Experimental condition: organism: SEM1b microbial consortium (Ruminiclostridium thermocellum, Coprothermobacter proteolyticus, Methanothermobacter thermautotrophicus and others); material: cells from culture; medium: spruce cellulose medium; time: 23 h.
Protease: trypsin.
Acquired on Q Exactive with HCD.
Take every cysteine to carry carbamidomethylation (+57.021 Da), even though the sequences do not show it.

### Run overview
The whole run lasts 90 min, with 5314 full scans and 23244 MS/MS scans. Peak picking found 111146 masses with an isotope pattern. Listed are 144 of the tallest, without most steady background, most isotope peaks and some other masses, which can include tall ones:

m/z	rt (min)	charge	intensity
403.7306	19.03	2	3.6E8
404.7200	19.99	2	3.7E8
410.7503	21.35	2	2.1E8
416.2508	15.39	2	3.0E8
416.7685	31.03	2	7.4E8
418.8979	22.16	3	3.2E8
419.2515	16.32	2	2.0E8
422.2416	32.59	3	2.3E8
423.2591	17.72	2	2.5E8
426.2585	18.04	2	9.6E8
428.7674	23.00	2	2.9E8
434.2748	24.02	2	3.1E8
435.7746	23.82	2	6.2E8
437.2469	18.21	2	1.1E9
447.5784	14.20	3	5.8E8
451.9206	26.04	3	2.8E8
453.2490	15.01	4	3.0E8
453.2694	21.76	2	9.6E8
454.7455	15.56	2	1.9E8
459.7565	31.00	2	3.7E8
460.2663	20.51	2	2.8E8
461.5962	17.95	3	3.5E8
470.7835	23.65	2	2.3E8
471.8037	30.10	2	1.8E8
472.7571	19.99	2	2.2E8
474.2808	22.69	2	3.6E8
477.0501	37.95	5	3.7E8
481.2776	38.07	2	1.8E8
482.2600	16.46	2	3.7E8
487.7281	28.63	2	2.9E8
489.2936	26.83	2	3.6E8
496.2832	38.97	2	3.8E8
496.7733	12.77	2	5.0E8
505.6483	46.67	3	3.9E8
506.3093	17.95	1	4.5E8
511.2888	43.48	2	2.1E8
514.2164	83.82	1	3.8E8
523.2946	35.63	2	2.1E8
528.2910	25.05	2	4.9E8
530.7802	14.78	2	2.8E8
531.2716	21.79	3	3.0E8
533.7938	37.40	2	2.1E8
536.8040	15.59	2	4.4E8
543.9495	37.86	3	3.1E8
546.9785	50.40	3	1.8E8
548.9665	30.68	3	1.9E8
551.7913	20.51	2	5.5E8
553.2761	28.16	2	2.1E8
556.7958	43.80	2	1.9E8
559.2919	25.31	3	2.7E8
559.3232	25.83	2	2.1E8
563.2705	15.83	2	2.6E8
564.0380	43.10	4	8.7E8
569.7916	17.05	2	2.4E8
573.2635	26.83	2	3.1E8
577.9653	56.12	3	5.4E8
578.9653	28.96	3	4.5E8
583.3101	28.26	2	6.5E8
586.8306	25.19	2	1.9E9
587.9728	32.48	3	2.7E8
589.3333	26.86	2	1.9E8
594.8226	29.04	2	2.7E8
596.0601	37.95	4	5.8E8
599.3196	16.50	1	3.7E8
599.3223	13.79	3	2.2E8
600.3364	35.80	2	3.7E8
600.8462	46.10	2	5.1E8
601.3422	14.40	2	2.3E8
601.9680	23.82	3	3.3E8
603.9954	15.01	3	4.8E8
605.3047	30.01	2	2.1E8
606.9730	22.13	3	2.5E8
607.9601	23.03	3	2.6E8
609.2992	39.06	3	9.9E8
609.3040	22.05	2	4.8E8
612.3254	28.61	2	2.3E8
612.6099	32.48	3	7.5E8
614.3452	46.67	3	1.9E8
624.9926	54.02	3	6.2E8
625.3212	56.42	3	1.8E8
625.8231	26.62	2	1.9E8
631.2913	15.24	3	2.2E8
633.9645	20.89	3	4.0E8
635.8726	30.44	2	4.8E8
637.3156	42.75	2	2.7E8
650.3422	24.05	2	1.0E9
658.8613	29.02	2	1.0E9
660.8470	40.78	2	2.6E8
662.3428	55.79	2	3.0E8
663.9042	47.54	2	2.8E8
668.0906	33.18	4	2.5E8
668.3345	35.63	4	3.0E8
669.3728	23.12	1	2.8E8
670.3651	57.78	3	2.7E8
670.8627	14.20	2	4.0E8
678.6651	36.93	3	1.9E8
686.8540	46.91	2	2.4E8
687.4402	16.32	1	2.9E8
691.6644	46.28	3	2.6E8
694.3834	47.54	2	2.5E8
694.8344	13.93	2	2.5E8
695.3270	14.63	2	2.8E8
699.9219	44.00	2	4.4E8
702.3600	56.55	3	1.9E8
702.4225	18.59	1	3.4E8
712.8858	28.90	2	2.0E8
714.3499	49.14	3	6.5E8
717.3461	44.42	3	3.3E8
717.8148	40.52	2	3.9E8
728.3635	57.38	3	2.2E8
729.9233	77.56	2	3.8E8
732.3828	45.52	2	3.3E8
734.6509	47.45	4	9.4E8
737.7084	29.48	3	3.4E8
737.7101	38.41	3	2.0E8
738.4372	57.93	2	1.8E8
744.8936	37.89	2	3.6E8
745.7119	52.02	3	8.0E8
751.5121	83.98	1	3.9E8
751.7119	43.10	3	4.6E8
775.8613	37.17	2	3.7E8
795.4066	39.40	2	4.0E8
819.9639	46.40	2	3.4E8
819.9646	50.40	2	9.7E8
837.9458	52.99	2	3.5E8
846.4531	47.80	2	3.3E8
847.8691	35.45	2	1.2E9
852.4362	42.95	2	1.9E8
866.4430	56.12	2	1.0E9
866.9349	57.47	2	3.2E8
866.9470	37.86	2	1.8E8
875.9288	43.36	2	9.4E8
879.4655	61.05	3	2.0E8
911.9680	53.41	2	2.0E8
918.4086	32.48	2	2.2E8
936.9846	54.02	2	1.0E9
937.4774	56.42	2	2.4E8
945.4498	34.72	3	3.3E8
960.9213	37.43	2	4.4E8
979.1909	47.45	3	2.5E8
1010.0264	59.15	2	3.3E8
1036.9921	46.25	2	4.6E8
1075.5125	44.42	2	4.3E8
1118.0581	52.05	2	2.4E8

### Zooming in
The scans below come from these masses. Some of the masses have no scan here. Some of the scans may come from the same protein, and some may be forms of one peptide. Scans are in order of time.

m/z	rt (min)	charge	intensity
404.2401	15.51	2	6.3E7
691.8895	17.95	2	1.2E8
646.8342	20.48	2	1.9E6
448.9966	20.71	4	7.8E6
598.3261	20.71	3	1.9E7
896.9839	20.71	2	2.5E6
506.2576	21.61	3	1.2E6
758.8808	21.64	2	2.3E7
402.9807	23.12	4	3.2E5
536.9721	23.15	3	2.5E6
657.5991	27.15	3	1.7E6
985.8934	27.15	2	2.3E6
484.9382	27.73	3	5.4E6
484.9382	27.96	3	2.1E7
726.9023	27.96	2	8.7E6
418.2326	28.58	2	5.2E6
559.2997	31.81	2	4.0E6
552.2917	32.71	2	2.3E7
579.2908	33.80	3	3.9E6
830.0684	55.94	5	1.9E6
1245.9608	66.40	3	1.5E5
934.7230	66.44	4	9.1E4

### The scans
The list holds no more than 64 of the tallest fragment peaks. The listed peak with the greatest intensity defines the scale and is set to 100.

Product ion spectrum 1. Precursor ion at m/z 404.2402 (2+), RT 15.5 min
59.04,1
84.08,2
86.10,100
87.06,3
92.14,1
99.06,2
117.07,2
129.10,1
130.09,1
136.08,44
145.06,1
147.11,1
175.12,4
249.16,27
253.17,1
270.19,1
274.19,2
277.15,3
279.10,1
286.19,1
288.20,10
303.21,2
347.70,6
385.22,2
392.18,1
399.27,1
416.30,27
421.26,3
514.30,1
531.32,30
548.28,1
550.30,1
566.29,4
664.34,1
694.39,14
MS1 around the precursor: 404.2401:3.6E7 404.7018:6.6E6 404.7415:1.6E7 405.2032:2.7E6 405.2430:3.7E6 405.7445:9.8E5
Putative IDs: no reliable match

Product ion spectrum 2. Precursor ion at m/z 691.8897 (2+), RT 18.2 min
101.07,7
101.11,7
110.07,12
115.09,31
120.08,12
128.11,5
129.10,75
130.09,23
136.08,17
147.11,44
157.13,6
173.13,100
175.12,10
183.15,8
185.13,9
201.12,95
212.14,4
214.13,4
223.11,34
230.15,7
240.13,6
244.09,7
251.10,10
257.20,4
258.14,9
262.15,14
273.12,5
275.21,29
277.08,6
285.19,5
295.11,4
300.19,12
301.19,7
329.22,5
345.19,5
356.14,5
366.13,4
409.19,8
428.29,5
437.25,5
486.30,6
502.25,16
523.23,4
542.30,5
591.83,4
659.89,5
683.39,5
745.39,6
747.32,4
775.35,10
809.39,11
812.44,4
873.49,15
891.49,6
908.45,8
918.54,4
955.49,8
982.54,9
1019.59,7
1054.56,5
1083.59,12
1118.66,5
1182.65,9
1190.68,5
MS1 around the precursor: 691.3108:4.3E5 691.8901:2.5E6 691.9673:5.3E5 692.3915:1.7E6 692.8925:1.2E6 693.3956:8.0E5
Putative IDs: unassigned

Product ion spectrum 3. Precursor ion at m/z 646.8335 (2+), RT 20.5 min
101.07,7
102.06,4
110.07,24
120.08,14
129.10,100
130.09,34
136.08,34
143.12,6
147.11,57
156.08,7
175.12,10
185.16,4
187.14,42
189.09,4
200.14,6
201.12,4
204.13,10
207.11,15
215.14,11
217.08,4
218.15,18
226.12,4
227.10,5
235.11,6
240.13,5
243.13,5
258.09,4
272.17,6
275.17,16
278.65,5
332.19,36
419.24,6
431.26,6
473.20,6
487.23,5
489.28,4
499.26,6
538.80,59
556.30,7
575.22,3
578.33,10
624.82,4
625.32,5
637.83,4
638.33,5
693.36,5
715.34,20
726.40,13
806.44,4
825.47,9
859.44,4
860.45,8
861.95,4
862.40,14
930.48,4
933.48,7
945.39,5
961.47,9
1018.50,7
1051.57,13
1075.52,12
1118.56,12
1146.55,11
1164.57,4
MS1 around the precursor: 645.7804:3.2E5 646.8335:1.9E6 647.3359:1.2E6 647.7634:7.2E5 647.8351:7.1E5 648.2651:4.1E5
Putative IDs:
1. IELGNMFGVNAK, unlikely
Annotated peaks:
147.11,y1
218.15,y2
332.19,y3
431.26,y4
243.13,b2
961.47,b9
1075.52,b10
1146.55,b11
129.10,y1-H2O
130.09,y1-NH3
200.14,y2-H2O
201.12,y2-NH3
215.14,a2
933.48,a9
1118.56,a11
637.83,prec-H2O++
638.33,prec-NH3++
102.06,E immonium
120.08,F immonium
Probably co-isolated: TIKEGDKNPEVGIHFPR, charge 3, m/z 646.35; its peaks: y1 175.12, y2 272.17, y3 419.24, y4 556.30, y6 726.40, y7 825.47, y9 1051.57

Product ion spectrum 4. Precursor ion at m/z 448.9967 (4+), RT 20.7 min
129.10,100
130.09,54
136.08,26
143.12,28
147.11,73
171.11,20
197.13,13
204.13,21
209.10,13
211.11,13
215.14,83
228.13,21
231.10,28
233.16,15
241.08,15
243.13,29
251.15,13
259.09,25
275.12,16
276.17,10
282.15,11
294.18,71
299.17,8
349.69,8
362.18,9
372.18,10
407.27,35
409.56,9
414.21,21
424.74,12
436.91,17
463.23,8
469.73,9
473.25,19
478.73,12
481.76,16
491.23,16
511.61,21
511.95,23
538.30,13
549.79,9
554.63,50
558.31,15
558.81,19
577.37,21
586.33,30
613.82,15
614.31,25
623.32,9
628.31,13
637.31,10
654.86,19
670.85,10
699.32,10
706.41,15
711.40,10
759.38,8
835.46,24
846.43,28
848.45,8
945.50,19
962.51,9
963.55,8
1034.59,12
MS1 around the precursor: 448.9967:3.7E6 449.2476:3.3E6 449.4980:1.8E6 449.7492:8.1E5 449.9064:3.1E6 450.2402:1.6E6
Putative IDs:
1. LEEIHHAKEEGILFK, confident
Annotated peaks:
147.11,y1
294.18,y2
407.27,y3
204.13,y3++
577.37,y5
706.41,y6
835.46,y7
963.55,y8
1034.59,y9
586.33,y10++
654.86,y11++
436.91,y11+++
711.40,y12++
243.13,b2
372.18,b3
759.38,b6
637.31,b11++
129.10,y1-H2O
130.09,y1-NH3
276.17,y2-H2O
628.31,b11-H2O++
215.14,a2
143.12,internal GI-CO
171.11,internal GI
209.10,internal HA
231.10,internal EE-CO
241.08,internal EE-H2O
251.15,internal IH
259.09,internal EE
275.12,internal HH

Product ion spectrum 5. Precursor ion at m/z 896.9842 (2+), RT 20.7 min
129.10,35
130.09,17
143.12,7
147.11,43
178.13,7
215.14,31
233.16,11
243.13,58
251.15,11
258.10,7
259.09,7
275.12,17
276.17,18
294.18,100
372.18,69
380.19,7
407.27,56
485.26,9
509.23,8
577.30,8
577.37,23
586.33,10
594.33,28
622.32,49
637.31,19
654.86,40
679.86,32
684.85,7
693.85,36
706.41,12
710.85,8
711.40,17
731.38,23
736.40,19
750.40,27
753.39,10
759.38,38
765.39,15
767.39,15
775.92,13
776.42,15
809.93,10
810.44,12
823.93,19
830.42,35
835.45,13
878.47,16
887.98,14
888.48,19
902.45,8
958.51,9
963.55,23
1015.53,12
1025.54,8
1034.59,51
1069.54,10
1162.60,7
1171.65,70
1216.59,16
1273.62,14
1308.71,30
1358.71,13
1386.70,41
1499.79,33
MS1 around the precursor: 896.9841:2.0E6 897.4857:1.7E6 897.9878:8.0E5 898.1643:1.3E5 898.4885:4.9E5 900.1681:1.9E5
Same neutral mass as scan 4, in a different charge state and at about the same time. The peaks in common include scan 4's y5, y6, y7, y8, y9, y10++, y11++ and y12++.
Putative IDs:
1. LEEIHHAKEEGILFK, confident
Annotated peaks:
147.11,y1
294.18,y2
407.27,y3
577.37,y5
706.41,y6
835.45,y7
963.55,y8
1034.59,y9
1171.65,y10
586.33,y10++
1308.71,y11
654.86,y11++
711.40,y12++
775.92,y13++
243.13,b2
372.18,b3
485.26,b4
622.32,b5
759.38,b6
830.42,b7
958.51,b8
1216.59,b10
1273.62,b11
637.31,b11++
1386.70,b12
693.85,b12++
1499.79,b13
750.40,b13++
823.93,b14++
129.10,y1-H2O
130.09,y1-NH3
276.17,y2-H2O
1069.54,b9-H2O
684.85,b12-H2O++
215.14,a2
594.33,a5
731.38,a6
1358.71,a12
887.98,prec-H2O++
251.15,internal IH
259.09,internal EE
275.12,internal HH
380.19,internal EIH
509.23,internal EEIH
776.42,y13++ isotope
888.48,prec-H2O++ isotope

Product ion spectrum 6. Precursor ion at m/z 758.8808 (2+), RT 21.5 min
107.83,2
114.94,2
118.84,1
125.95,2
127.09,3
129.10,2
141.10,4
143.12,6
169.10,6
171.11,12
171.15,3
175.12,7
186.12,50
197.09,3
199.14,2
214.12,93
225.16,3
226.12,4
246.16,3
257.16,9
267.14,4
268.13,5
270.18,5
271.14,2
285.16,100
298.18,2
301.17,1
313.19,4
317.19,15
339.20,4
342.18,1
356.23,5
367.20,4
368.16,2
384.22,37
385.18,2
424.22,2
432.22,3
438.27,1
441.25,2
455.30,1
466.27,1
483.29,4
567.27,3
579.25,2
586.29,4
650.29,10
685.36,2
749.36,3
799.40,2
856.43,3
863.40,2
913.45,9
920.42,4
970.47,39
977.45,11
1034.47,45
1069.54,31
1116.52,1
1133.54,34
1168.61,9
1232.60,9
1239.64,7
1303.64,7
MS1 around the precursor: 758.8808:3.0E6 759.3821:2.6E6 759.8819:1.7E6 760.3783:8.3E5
Putative IDs:
1. NVAVVGGGNVAM[Oxidation]DAAR, confident
Annotated peaks:
175.12,y1
246.16,y2
317.19,y3
432.22,y4
579.25,y5
650.29,y6
749.36,y7
863.40,y8
920.42,y9
977.45,y10
1034.47,y11
1133.54,y12
567.27,y12++
1232.60,y13
1303.64,y14
214.12,b2
285.16,b3
384.22,b4
483.29,b5
586.29,y6-CH4SO
685.36,y7-CH4SO
799.40,y8-CH4SO
856.43,y9-CH4SO
913.45,y10-CH4SO
970.47,y11-CH4SO
1069.54,y12-CH4SO
1116.52,y12-NH3
1168.61,y13-CH4SO
1239.64,y14-CH4SO
197.09,b2-NH3
267.14,b3-H2O
268.13,b3-NH3
367.20,b4-NH3
466.27,b5-NH3
186.12,a2
257.16,a3
356.23,a4
455.30,a5
143.12,internal VA-CO
171.11,internal VA
171.15,internal VV-CO
199.14,internal VV
270.18,internal VAV
271.14,internal GNV
313.19,internal VVGG
342.18,internal GNVA

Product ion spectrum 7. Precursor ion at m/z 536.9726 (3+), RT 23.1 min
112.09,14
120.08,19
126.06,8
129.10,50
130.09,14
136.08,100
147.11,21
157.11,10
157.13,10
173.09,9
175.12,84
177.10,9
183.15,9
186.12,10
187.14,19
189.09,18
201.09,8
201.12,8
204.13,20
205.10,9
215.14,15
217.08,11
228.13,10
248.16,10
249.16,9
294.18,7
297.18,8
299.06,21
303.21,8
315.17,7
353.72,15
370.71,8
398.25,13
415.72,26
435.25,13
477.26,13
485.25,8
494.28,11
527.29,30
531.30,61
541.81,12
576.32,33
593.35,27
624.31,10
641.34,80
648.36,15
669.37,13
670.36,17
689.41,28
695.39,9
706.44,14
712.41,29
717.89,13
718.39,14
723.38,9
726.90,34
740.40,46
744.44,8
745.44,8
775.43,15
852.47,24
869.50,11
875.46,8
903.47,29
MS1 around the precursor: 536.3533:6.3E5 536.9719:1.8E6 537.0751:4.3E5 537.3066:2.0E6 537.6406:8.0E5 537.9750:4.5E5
Putative IDs:
1. RLGAENVYIVYRR, confident
Annotated peaks:
175.12,y1
494.28,y3
593.35,y4
297.18,y4++
706.44,y5
353.72,y5++
869.50,y6
435.25,y6++
541.81,y8++
670.36,y11++
726.90,y12++
398.25,b4
527.29,b5
641.34,b6
740.40,b7
370.71,b7++
903.47,b8
717.89,b12++
157.11,y1-H2O
477.26,y3-NH3
576.32,y4-NH3
689.41,y5-NH3
852.47,y6-NH3
718.39,y12-NH3++
624.31,b6-NH3
723.38,b7-NH3
712.41,a7
531.30,prec-NH3+++
173.09,internal AE-CO
201.09,internal AE
112.09,R-NH3 immonium
136.08,Y immonium

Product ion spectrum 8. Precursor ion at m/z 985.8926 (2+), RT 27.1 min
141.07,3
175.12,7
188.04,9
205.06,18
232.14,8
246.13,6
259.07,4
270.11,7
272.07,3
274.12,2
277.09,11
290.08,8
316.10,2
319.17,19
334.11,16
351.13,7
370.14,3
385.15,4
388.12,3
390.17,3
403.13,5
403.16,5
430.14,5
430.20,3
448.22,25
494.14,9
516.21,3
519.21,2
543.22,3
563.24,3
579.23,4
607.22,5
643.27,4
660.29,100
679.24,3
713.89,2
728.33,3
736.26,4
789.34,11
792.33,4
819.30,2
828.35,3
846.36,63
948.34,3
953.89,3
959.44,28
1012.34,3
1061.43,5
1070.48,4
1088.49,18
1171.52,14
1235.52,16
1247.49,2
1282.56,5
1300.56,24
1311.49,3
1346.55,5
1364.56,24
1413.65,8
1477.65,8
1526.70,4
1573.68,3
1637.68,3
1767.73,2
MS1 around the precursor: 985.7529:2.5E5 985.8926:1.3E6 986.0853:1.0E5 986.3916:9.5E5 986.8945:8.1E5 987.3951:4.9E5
Putative IDs:
1. GM[Oxidation]ECIEM[Oxidation]ELGEPDESGR, confident
Annotated peaks:
175.12,y1
232.14,y2
319.17,y3
448.22,y4
563.24,y5
660.29,y6
789.34,y7
846.36,y8
959.44,y9
1088.49,y10
1235.52,y11
1364.56,y12
1477.65,y13
1637.68,y14
205.06,b2
334.11,b3
494.14,b4
607.22,b5
736.26,b6
1012.34,b8
1311.49,b11
430.20,y4-H2O
643.27,y6-NH3
828.35,y8-H2O
1070.48,y10-H2O
1171.52,y11-CH4SO
1300.56,y12-CH4SO
1346.55,y12-H2O
1413.65,y13-CH4SO
1573.68,y14-CH4SO
141.07,b2-CH4SO
270.11,b3-CH4SO
316.10,b3-H2O
430.14,b4-CH4SO
543.22,b5-CH4SO
819.30,b7-CH4SO
948.34,b8-CH4SO
1061.43,b9-CH4SO
1247.49,b11-CH4SO
579.23,a5
953.89,prec-CH4SO++
246.13,internal CI-CO
259.07,internal M[Oxidation]E-H2O
272.07,internal EC-H2O
274.12,internal CI
277.09,internal M[Oxidation]E
290.08,internal EC
385.15,internal ECI-H2O
390.17,internal IEM[Oxidation]
403.16,internal ECI
519.21,internal IEM[Oxidation]E

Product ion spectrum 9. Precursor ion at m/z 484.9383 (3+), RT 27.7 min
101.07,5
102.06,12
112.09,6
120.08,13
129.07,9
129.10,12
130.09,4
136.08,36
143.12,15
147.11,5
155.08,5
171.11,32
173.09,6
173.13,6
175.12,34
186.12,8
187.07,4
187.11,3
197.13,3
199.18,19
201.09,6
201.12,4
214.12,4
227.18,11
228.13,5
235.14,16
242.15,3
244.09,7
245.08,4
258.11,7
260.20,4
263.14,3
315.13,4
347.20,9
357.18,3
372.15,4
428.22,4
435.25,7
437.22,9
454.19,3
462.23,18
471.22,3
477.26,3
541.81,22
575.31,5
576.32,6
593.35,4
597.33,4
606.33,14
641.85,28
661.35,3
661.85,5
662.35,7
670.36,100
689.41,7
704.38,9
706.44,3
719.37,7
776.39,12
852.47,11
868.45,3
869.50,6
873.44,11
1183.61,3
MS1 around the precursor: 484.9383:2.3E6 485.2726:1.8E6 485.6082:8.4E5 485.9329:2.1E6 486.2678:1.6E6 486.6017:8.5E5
Relative to scan 7, this peptide measures about 156.10 Da lighter. Recurring here: that scan's y1, y4, y5, y6, y6++, y8++ and y11++. Shifted by that mass: that scan's b4 to 242.15 (b3 here).
Putative IDs:
1. LGAENVYIVYRR, confident
Annotated peaks:
175.12,y1
593.35,y4
706.44,y5
869.50,y6
435.25,y6++
541.81,y8++
606.33,y9++
641.85,y10++
670.36,y11++
171.11,b2
242.15,b3
477.26,y3-NH3
576.32,y4-NH3
689.41,y5-NH3
852.47,y6-NH3
597.33,y9-H2O++
661.35,y11-H2O++
661.85,y11-NH3++
143.12,a2
101.07,internal GA-CO
129.07,internal GA
173.09,internal AE-CO
186.12,internal NV-CO
201.09,internal AE
214.12,internal NV
235.14,internal VY-CO
244.09,internal EN
258.11,internal GAE
263.14,internal VY
315.13,internal AEN
372.15,internal GAEN
102.06,E immonium
112.09,R-NH3 immonium
136.08,Y immonium
Probably co-isolated: IIVAGEPGGSIDATR, charge 3, m/z 485.93; its peaks: b2 227.18, y3 347.20, y4 462.23, y5 575.31, y6 662.35, y7 719.37, y8 776.39, y9 873.44

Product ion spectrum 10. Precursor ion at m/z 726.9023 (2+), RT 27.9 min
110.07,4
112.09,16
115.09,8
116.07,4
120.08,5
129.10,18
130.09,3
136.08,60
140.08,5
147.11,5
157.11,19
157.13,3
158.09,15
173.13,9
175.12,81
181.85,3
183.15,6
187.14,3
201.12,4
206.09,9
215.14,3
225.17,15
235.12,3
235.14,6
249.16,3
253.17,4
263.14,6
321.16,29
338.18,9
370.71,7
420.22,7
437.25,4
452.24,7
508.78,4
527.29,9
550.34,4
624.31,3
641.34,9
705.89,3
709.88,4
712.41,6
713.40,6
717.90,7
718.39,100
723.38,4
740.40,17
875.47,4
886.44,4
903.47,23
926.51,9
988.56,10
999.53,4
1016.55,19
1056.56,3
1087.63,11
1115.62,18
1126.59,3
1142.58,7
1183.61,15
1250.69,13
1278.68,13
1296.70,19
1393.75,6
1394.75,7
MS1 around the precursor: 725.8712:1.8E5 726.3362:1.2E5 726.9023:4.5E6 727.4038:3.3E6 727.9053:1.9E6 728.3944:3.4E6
Relative to scan 7, this peptide measures about 156.11 Da lighter. Recurring here: that scan's b5, b6, b7, b7++, b8 and y1. Shifted by that mass: scan 7's y3 to 338.18 (y2 here), y4 to 437.25 (y3 here), y5 to 550.34 (y4 here), y6 to 713.40 (y5 here).
Putative IDs:
1. RLGAENVYIVYR, confident
Annotated peaks:
175.12,y1
338.18,y2
437.25,y3
550.34,y4
713.40,y5
926.51,y7
1126.59,y9
1183.61,y10
1296.70,y11
527.29,b5
641.34,b6
740.40,b7
370.71,b7++
903.47,b8
452.24,b8++
1016.55,b9
508.78,b9++
1115.62,b10
1278.68,b11
157.11,y1-H2O
158.09,y1-NH3
321.16,y2-NH3
420.22,y3-NH3
253.17,b2-NH3
624.31,b6-NH3
723.38,b7-NH3
886.44,b8-NH3
999.53,b9-NH3
712.41,a7
875.47,a8
988.56,a9
1087.63,a10
1250.69,a11
717.90,prec-H2O++
718.39,prec-NH3++
235.14,internal VY-CO
263.14,internal VY
112.09,R-NH3 immonium
136.08,Y immonium

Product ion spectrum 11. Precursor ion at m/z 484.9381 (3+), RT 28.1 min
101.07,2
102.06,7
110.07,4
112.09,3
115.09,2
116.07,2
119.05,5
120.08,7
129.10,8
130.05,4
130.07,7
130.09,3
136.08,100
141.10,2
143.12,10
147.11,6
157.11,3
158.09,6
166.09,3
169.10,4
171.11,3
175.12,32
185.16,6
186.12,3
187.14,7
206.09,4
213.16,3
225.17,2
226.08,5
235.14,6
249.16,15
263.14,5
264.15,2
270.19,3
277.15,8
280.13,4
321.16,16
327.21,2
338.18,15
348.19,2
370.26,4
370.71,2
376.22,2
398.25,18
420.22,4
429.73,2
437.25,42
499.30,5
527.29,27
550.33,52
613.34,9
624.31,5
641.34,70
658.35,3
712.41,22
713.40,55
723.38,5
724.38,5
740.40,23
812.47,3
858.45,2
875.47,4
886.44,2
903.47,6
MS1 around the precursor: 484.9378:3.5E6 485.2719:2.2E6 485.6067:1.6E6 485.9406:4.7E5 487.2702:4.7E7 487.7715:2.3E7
Same neutral mass as scan 10, at another charge and at about the same time. Recurring here: scan 10's b7, b7++, b8, y1, y2, y3, y4 and y5.
Putative IDs:
1. RLGAENVYIVYR, confident
Annotated peaks:
175.12,y1
338.18,y2
437.25,y3
550.33,y4
713.40,y5
812.47,y6
270.19,b2
327.21,b3
398.25,b4
527.29,b5
264.15,b5++
641.34,b6
740.40,b7
370.71,b7++
903.47,b8
157.11,y1-H2O
158.09,y1-NH3
321.16,y2-NH3
420.22,y3-NH3
624.31,b6-NH3
723.38,b7-NH3
886.44,b8-NH3
370.26,a4
499.30,a5
613.34,a6
712.41,a7
875.47,a8
143.12,internal LG-CO
171.11,internal LG
185.16,internal IV-CO
213.16,internal IV
235.14,internal VY-CO
249.16,internal YI-CO
263.14,internal VY
277.15,internal YI
376.22,internal VYI
102.06,E immonium
112.09,R-NH3 immonium
136.08,Y immonium

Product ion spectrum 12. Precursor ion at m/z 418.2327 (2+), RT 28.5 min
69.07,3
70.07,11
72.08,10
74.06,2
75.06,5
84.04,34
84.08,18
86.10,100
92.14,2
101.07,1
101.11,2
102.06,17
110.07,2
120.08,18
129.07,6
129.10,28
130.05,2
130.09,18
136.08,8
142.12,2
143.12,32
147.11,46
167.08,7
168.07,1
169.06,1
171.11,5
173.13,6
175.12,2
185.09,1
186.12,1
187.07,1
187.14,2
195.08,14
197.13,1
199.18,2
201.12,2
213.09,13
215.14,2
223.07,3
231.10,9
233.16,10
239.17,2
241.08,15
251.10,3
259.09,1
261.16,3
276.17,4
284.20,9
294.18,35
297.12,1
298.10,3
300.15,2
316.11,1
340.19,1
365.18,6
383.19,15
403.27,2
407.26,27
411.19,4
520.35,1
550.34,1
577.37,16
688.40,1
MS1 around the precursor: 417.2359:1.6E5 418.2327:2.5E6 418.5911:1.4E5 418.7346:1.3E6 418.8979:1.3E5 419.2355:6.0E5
Against scan 5, this peptide measures about 957.50 Da lighter. The peaks in common include scan 5's y1, y2, y3 and y5. Moved by the same mass: scan 5's b10 to 259.09 (b2 here), b11 to 316.11 (b3 here).
Putative IDs:
1. EEGILFK, probable
2. EEGIIFK, unlikely
Leucine and isoleucine cannot be told apart here.
Annotated peaks for the first candidate:
147.11,y1
294.18,y2
407.26,y3
520.35,y4
577.37,y5
259.09,b2
316.11,b3
129.10,y1-H2O
130.09,y1-NH3
276.17,y2-H2O
688.40,y6-H2O
241.08,b2-H2O
298.10,b3-H2O
411.19,b4-H2O
102.06,a1
231.10,a2
143.12,internal GI-CO
169.06,internal EG-H2O
171.11,internal GI
187.07,internal EG
233.16,internal LF-CO
261.16,internal LF
284.20,internal GIL
300.15,internal EGI
84.04,E-H2O immonium
84.08,K-NH3 immonium
86.10,L/I immonium
101.11,K immonium
120.08,F immonium

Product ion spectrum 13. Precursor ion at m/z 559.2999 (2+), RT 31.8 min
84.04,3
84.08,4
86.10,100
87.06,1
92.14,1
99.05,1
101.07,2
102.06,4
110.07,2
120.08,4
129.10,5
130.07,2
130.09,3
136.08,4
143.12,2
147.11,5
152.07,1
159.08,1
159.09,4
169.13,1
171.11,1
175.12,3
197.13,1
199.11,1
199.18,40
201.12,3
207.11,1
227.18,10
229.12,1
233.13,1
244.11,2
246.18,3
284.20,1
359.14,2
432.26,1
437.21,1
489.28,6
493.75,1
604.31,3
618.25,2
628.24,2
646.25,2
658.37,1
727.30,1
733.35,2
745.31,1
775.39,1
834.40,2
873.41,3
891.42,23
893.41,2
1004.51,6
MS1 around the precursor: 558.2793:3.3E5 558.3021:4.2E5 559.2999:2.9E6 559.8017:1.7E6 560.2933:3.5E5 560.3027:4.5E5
Putative IDs: unidentified

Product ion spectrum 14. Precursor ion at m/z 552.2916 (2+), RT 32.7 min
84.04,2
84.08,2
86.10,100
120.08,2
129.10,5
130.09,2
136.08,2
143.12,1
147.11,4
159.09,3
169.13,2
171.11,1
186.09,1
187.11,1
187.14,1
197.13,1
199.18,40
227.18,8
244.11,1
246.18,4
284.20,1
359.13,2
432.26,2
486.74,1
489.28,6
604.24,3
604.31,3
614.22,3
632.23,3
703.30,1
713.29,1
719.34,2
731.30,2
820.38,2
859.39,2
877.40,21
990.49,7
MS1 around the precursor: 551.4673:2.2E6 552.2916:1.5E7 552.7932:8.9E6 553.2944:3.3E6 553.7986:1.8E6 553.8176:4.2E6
Putative IDs:
1. ILGTDDGWVK, confident
Annotated peaks:
147.11,y1
246.18,y2
432.26,y3
489.28,y4
604.31,y5
719.34,y6
820.38,y7
877.40,y8
990.49,y9
227.18,b2
284.20,b3
129.10,y1-H2O
130.09,y1-NH3
859.39,y8-H2O
486.74,y9-H2O++
199.18,a2
143.12,internal LG-CO
171.11,internal LG
244.11,internal GW
359.13,internal DGW
84.08,K-NH3 immonium
86.10,L/I immonium
159.09,W immonium

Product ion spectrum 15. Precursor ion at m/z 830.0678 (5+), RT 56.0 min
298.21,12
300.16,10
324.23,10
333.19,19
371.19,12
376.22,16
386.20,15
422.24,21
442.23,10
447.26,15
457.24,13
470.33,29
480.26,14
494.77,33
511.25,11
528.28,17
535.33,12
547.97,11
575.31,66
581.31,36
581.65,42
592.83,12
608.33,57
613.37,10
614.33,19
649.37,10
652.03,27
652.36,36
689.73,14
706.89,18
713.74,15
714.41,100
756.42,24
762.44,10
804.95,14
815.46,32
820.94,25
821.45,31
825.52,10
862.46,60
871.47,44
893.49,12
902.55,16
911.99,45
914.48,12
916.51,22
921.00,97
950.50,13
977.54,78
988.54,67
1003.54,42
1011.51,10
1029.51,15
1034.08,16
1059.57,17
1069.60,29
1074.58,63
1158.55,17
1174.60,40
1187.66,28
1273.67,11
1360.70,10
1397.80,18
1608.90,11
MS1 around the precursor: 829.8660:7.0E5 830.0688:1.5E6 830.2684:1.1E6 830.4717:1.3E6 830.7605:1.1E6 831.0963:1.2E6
Putative IDs:
1. RPVPKPGSEHVIDVETVIIAIGQTPNPLIASTTPGLATQK isolated at M+1, probable
Annotated peaks:
376.22,y3
447.26,y4
714.41,y7
815.46,y8
916.51,y9
1003.54,y10
1074.58,y11
1187.66,y12
1397.80,y14
1608.90,y16
804.95,y16++
592.83,b11++
649.37,b12++
706.89,b13++
756.42,b14++
820.94,b15++
871.47,b16++
581.31,b16+++
921.00,b17++
614.33,b17+++
977.54,b18++
652.03,b18+++
1034.08,b19++
689.73,b19+++
1069.60,b20++
862.46,b16-H2O++
911.99,b17-H2O++
298.21,internal IIA
300.16,internal TTP
324.23,internal PLI
422.24,internal PNPL
535.33,internal PNPLI
581.65,b16+++ isotope
652.36,b18+++ isotope
821.45,b15++ isotope

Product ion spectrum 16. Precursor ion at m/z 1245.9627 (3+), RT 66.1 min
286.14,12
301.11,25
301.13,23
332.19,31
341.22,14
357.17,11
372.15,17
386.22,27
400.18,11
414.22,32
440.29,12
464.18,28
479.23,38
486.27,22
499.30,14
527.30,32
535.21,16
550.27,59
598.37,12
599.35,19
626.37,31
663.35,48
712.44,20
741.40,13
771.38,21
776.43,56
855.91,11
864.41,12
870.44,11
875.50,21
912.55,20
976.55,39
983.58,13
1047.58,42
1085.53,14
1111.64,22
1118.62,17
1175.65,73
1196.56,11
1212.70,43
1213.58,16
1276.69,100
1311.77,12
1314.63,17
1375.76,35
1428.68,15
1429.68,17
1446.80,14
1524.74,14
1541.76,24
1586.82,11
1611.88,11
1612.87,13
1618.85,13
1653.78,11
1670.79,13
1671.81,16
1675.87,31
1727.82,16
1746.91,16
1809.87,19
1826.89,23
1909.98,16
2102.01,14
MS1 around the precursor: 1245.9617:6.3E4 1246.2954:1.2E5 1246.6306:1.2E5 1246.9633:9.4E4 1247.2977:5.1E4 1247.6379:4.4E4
Putative IDs:
1. WGGIIVDENTGATNIEGVYAGGDAVTGAATVILAM[Oxidation]GAGK, confident
Annotated peaks:
332.19,y4
479.23,y5
550.27,y6
663.35,y7
776.43,y8
875.50,y9
976.55,y10
1047.58,y11
1118.62,y12
1175.65,y13
1276.69,y14
1375.76,y15
1446.80,y16
1618.85,y18
1675.87,y19
1746.91,y20
1909.98,y21
301.13,b3
414.22,b4
527.30,b5
626.37,b6
741.40,b7
870.44,b8
1085.53,b10
1213.58,b12
1314.63,b13
1428.68,b14
1541.76,b15
1670.79,b16
1727.82,b17
1826.89,b18
486.27,y6-CH4SO
599.35,y7-CH4SO
712.44,y8-CH4SO
912.55,y10-CH4SO
983.58,y11-CH4SO
1111.64,y13-CH4SO
1212.70,y14-CH4SO
1311.77,y15-CH4SO
1196.56,b12-NH3
1524.74,b15-NH3
1653.78,b16-NH3
1809.87,b18-NH3
386.22,a4
499.30,a5
598.37,a6
286.14,internal EGV
301.11,internal AGGD
341.22,internal GGII
357.17,internal NIE
1429.68,b14 isotope
1671.81,b16 isotope

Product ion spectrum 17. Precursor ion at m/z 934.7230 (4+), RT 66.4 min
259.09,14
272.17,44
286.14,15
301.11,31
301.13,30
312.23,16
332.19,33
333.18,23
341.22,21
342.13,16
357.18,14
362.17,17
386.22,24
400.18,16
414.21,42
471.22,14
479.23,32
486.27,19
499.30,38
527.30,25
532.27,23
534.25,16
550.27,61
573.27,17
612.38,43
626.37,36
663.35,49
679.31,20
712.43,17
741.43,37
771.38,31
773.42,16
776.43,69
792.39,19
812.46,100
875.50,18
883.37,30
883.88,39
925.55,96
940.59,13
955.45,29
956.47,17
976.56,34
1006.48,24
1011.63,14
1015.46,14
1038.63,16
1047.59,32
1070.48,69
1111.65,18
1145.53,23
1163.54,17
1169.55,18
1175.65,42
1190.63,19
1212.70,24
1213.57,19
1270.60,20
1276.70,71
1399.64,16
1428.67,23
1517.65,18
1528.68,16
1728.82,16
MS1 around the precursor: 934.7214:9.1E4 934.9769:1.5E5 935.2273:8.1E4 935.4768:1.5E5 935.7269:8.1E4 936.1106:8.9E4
Same neutral mass as scan 16, in a different charge state and at about the same time. The peaks in common include that scan's y5, y6, y7, y8, y9, y11, y13 and y14.
Putative IDs:
1. WGGIIVDENTGATNIEGVYAGGDAVTGAATVILAM[Oxidation]GAGK, probable
Annotated peaks:
332.19,y4
479.23,y5
550.27,y6
663.35,y7
776.43,y8
875.50,y9
1047.59,y11
1175.65,y13
1276.70,y14
301.13,b3
414.21,b4
527.30,b5
626.37,b6
1428.67,b14
486.27,y6-CH4SO
712.43,y8-CH4SO
1111.65,y13-CH4SO
1212.70,y14-CH4SO
386.22,a4
499.30,a5
286.14,internal EGV
301.11,internal AGGD
341.22,internal GGII
357.18,internal NIE

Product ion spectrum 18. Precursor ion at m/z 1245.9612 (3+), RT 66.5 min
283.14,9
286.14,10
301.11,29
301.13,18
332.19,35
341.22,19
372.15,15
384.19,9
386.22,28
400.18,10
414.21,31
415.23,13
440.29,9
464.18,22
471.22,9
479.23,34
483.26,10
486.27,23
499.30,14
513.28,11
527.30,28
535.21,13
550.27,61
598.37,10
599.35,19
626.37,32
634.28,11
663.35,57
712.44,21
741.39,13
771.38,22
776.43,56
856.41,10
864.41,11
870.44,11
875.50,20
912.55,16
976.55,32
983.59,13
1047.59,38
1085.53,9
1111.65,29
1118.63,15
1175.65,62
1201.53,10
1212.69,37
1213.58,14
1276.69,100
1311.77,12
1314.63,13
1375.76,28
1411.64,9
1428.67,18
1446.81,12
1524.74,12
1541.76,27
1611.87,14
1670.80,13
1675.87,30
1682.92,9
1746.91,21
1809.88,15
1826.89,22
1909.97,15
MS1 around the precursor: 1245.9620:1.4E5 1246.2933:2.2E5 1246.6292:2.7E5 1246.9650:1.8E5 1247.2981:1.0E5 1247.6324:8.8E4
Same neutral mass as scan 17, in a different charge state and at about the same time. The peaks in common include that scan's y5, y6, y7, y8, y9, y11, y13 and y14.
Putative IDs:
1. WGGIIVDENTGATNIEGVYAGGDAVTGAATVILAM[Oxidation]GAGK, confident
Annotated peaks:
332.19,y4
479.23,y5
550.27,y6
663.35,y7
776.43,y8
875.50,y9
976.55,y10
1047.59,y11
1118.63,y12
1175.65,y13
1276.69,y14
1375.76,y15
1675.87,y19
1746.91,y20
1909.97,y21
301.13,b3
414.21,b4
527.30,b5
626.37,b6
741.39,b7
870.44,b8
1085.53,b10
1213.58,b12
1314.63,b13
1428.67,b14
1541.76,b15
1670.80,b16
1826.89,b18
415.23,y5-CH4SO
486.27,y6-CH4SO
599.35,y7-CH4SO
712.44,y8-CH4SO
912.55,y10-CH4SO
983.59,y11-CH4SO
1111.65,y13-CH4SO
1212.69,y14-CH4SO
1311.77,y15-CH4SO
1611.87,y19-CH4SO
1682.92,y20-CH4SO
1411.64,b14-NH3
1524.74,b15-NH3
1809.88,b18-NH3
386.22,a4
499.30,a5
598.37,a6
286.14,internal EGV
301.11,internal AGGD
341.22,internal GGII

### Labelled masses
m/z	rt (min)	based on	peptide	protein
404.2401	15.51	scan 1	not assigned	-
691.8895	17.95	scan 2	not assigned	-
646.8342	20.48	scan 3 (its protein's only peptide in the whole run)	IELGNMFGVNAK (only a guess)	ABC-type sugar transport system, periplasmic component (L7VKG9), if the peptide is right (rests on one peptide)
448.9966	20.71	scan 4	LEEIHHAKEEGILFK	Glutamate synthase (NADPH), homotetrameric (A3DCD1)
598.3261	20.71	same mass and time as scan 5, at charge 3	LEEIHHAKEEGILFK	Glutamate synthase (NADPH), homotetrameric (A3DCD1)
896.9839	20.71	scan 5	LEEIHHAKEEGILFK	Glutamate synthase (NADPH), homotetrameric (A3DCD1)
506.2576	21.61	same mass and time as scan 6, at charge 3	NVAVVGGGNVAM[Oxidation]DAAR	Glutamate synthase (NADPH), homotetrameric (A3DCD1)
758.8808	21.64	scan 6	NVAVVGGGNVAM[Oxidation]DAAR	Glutamate synthase (NADPH), homotetrameric (A3DCD1)
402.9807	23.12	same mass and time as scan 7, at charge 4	RLGAENVYIVYRR	Glutamate synthase (NADPH), homotetrameric (A3DCD1)
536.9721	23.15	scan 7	RLGAENVYIVYRR	Glutamate synthase (NADPH), homotetrameric (A3DCD1)
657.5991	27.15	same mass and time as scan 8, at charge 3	GM[Oxidation]ECIEM[Oxidation]ELGEPDESGR	Glutamate synthase (NADPH), homotetrameric (A3DCD1)
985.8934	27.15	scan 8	GM[Oxidation]ECIEM[Oxidation]ELGEPDESGR	Glutamate synthase (NADPH), homotetrameric (A3DCD1)
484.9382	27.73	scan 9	LGAENVYIVYRR	Glutamate synthase (NADPH), homotetrameric (A3DCD1)
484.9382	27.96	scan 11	RLGAENVYIVYR	Glutamate synthase (NADPH), homotetrameric (A3DCD1)
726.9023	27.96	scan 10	RLGAENVYIVYR	Glutamate synthase (NADPH), homotetrameric (A3DCD1)
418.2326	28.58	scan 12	EEGILFK	Glutamate synthase (NADPH), homotetrameric (A3DCD1)
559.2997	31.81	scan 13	not assigned	-
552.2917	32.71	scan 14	ILGTDDGWVK	Glutamate synthase (NADPH), homotetrameric (A3DCD1)
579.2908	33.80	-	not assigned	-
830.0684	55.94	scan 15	RPVPKPGSEHVIDVETVIIAIGQTPNPLIASTTPGLATQK isolated at M+1	Glutamate synthase (NADPH), homotetrameric (A3DCD1)
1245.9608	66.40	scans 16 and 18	WGGIIVDENTGATNIEGVYAGGDAVTGAATVILAM[Oxidation]GAGK	Glutamate synthase (NADPH), homotetrameric (A3DCD1)
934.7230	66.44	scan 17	WGGIIVDENTGATNIEGVYAGGDAVTGAATVILAM[Oxidation]GAGK	Glutamate synthase (NADPH), homotetrameric (A3DCD1)

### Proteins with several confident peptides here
- Scans 4, 5, 6, 7, 8, 9, 10, 11, 12, 14, 15, 16, 17 and 18: 10 peptides of Glutamate synthase (NADPH), homotetrameric (Cthe_0372, A3DCD1, Acetivibrio thermocellus). These scans cover residues 282-297, 301-313, 322-336, 344-370 and 372-450 of its 464 residues.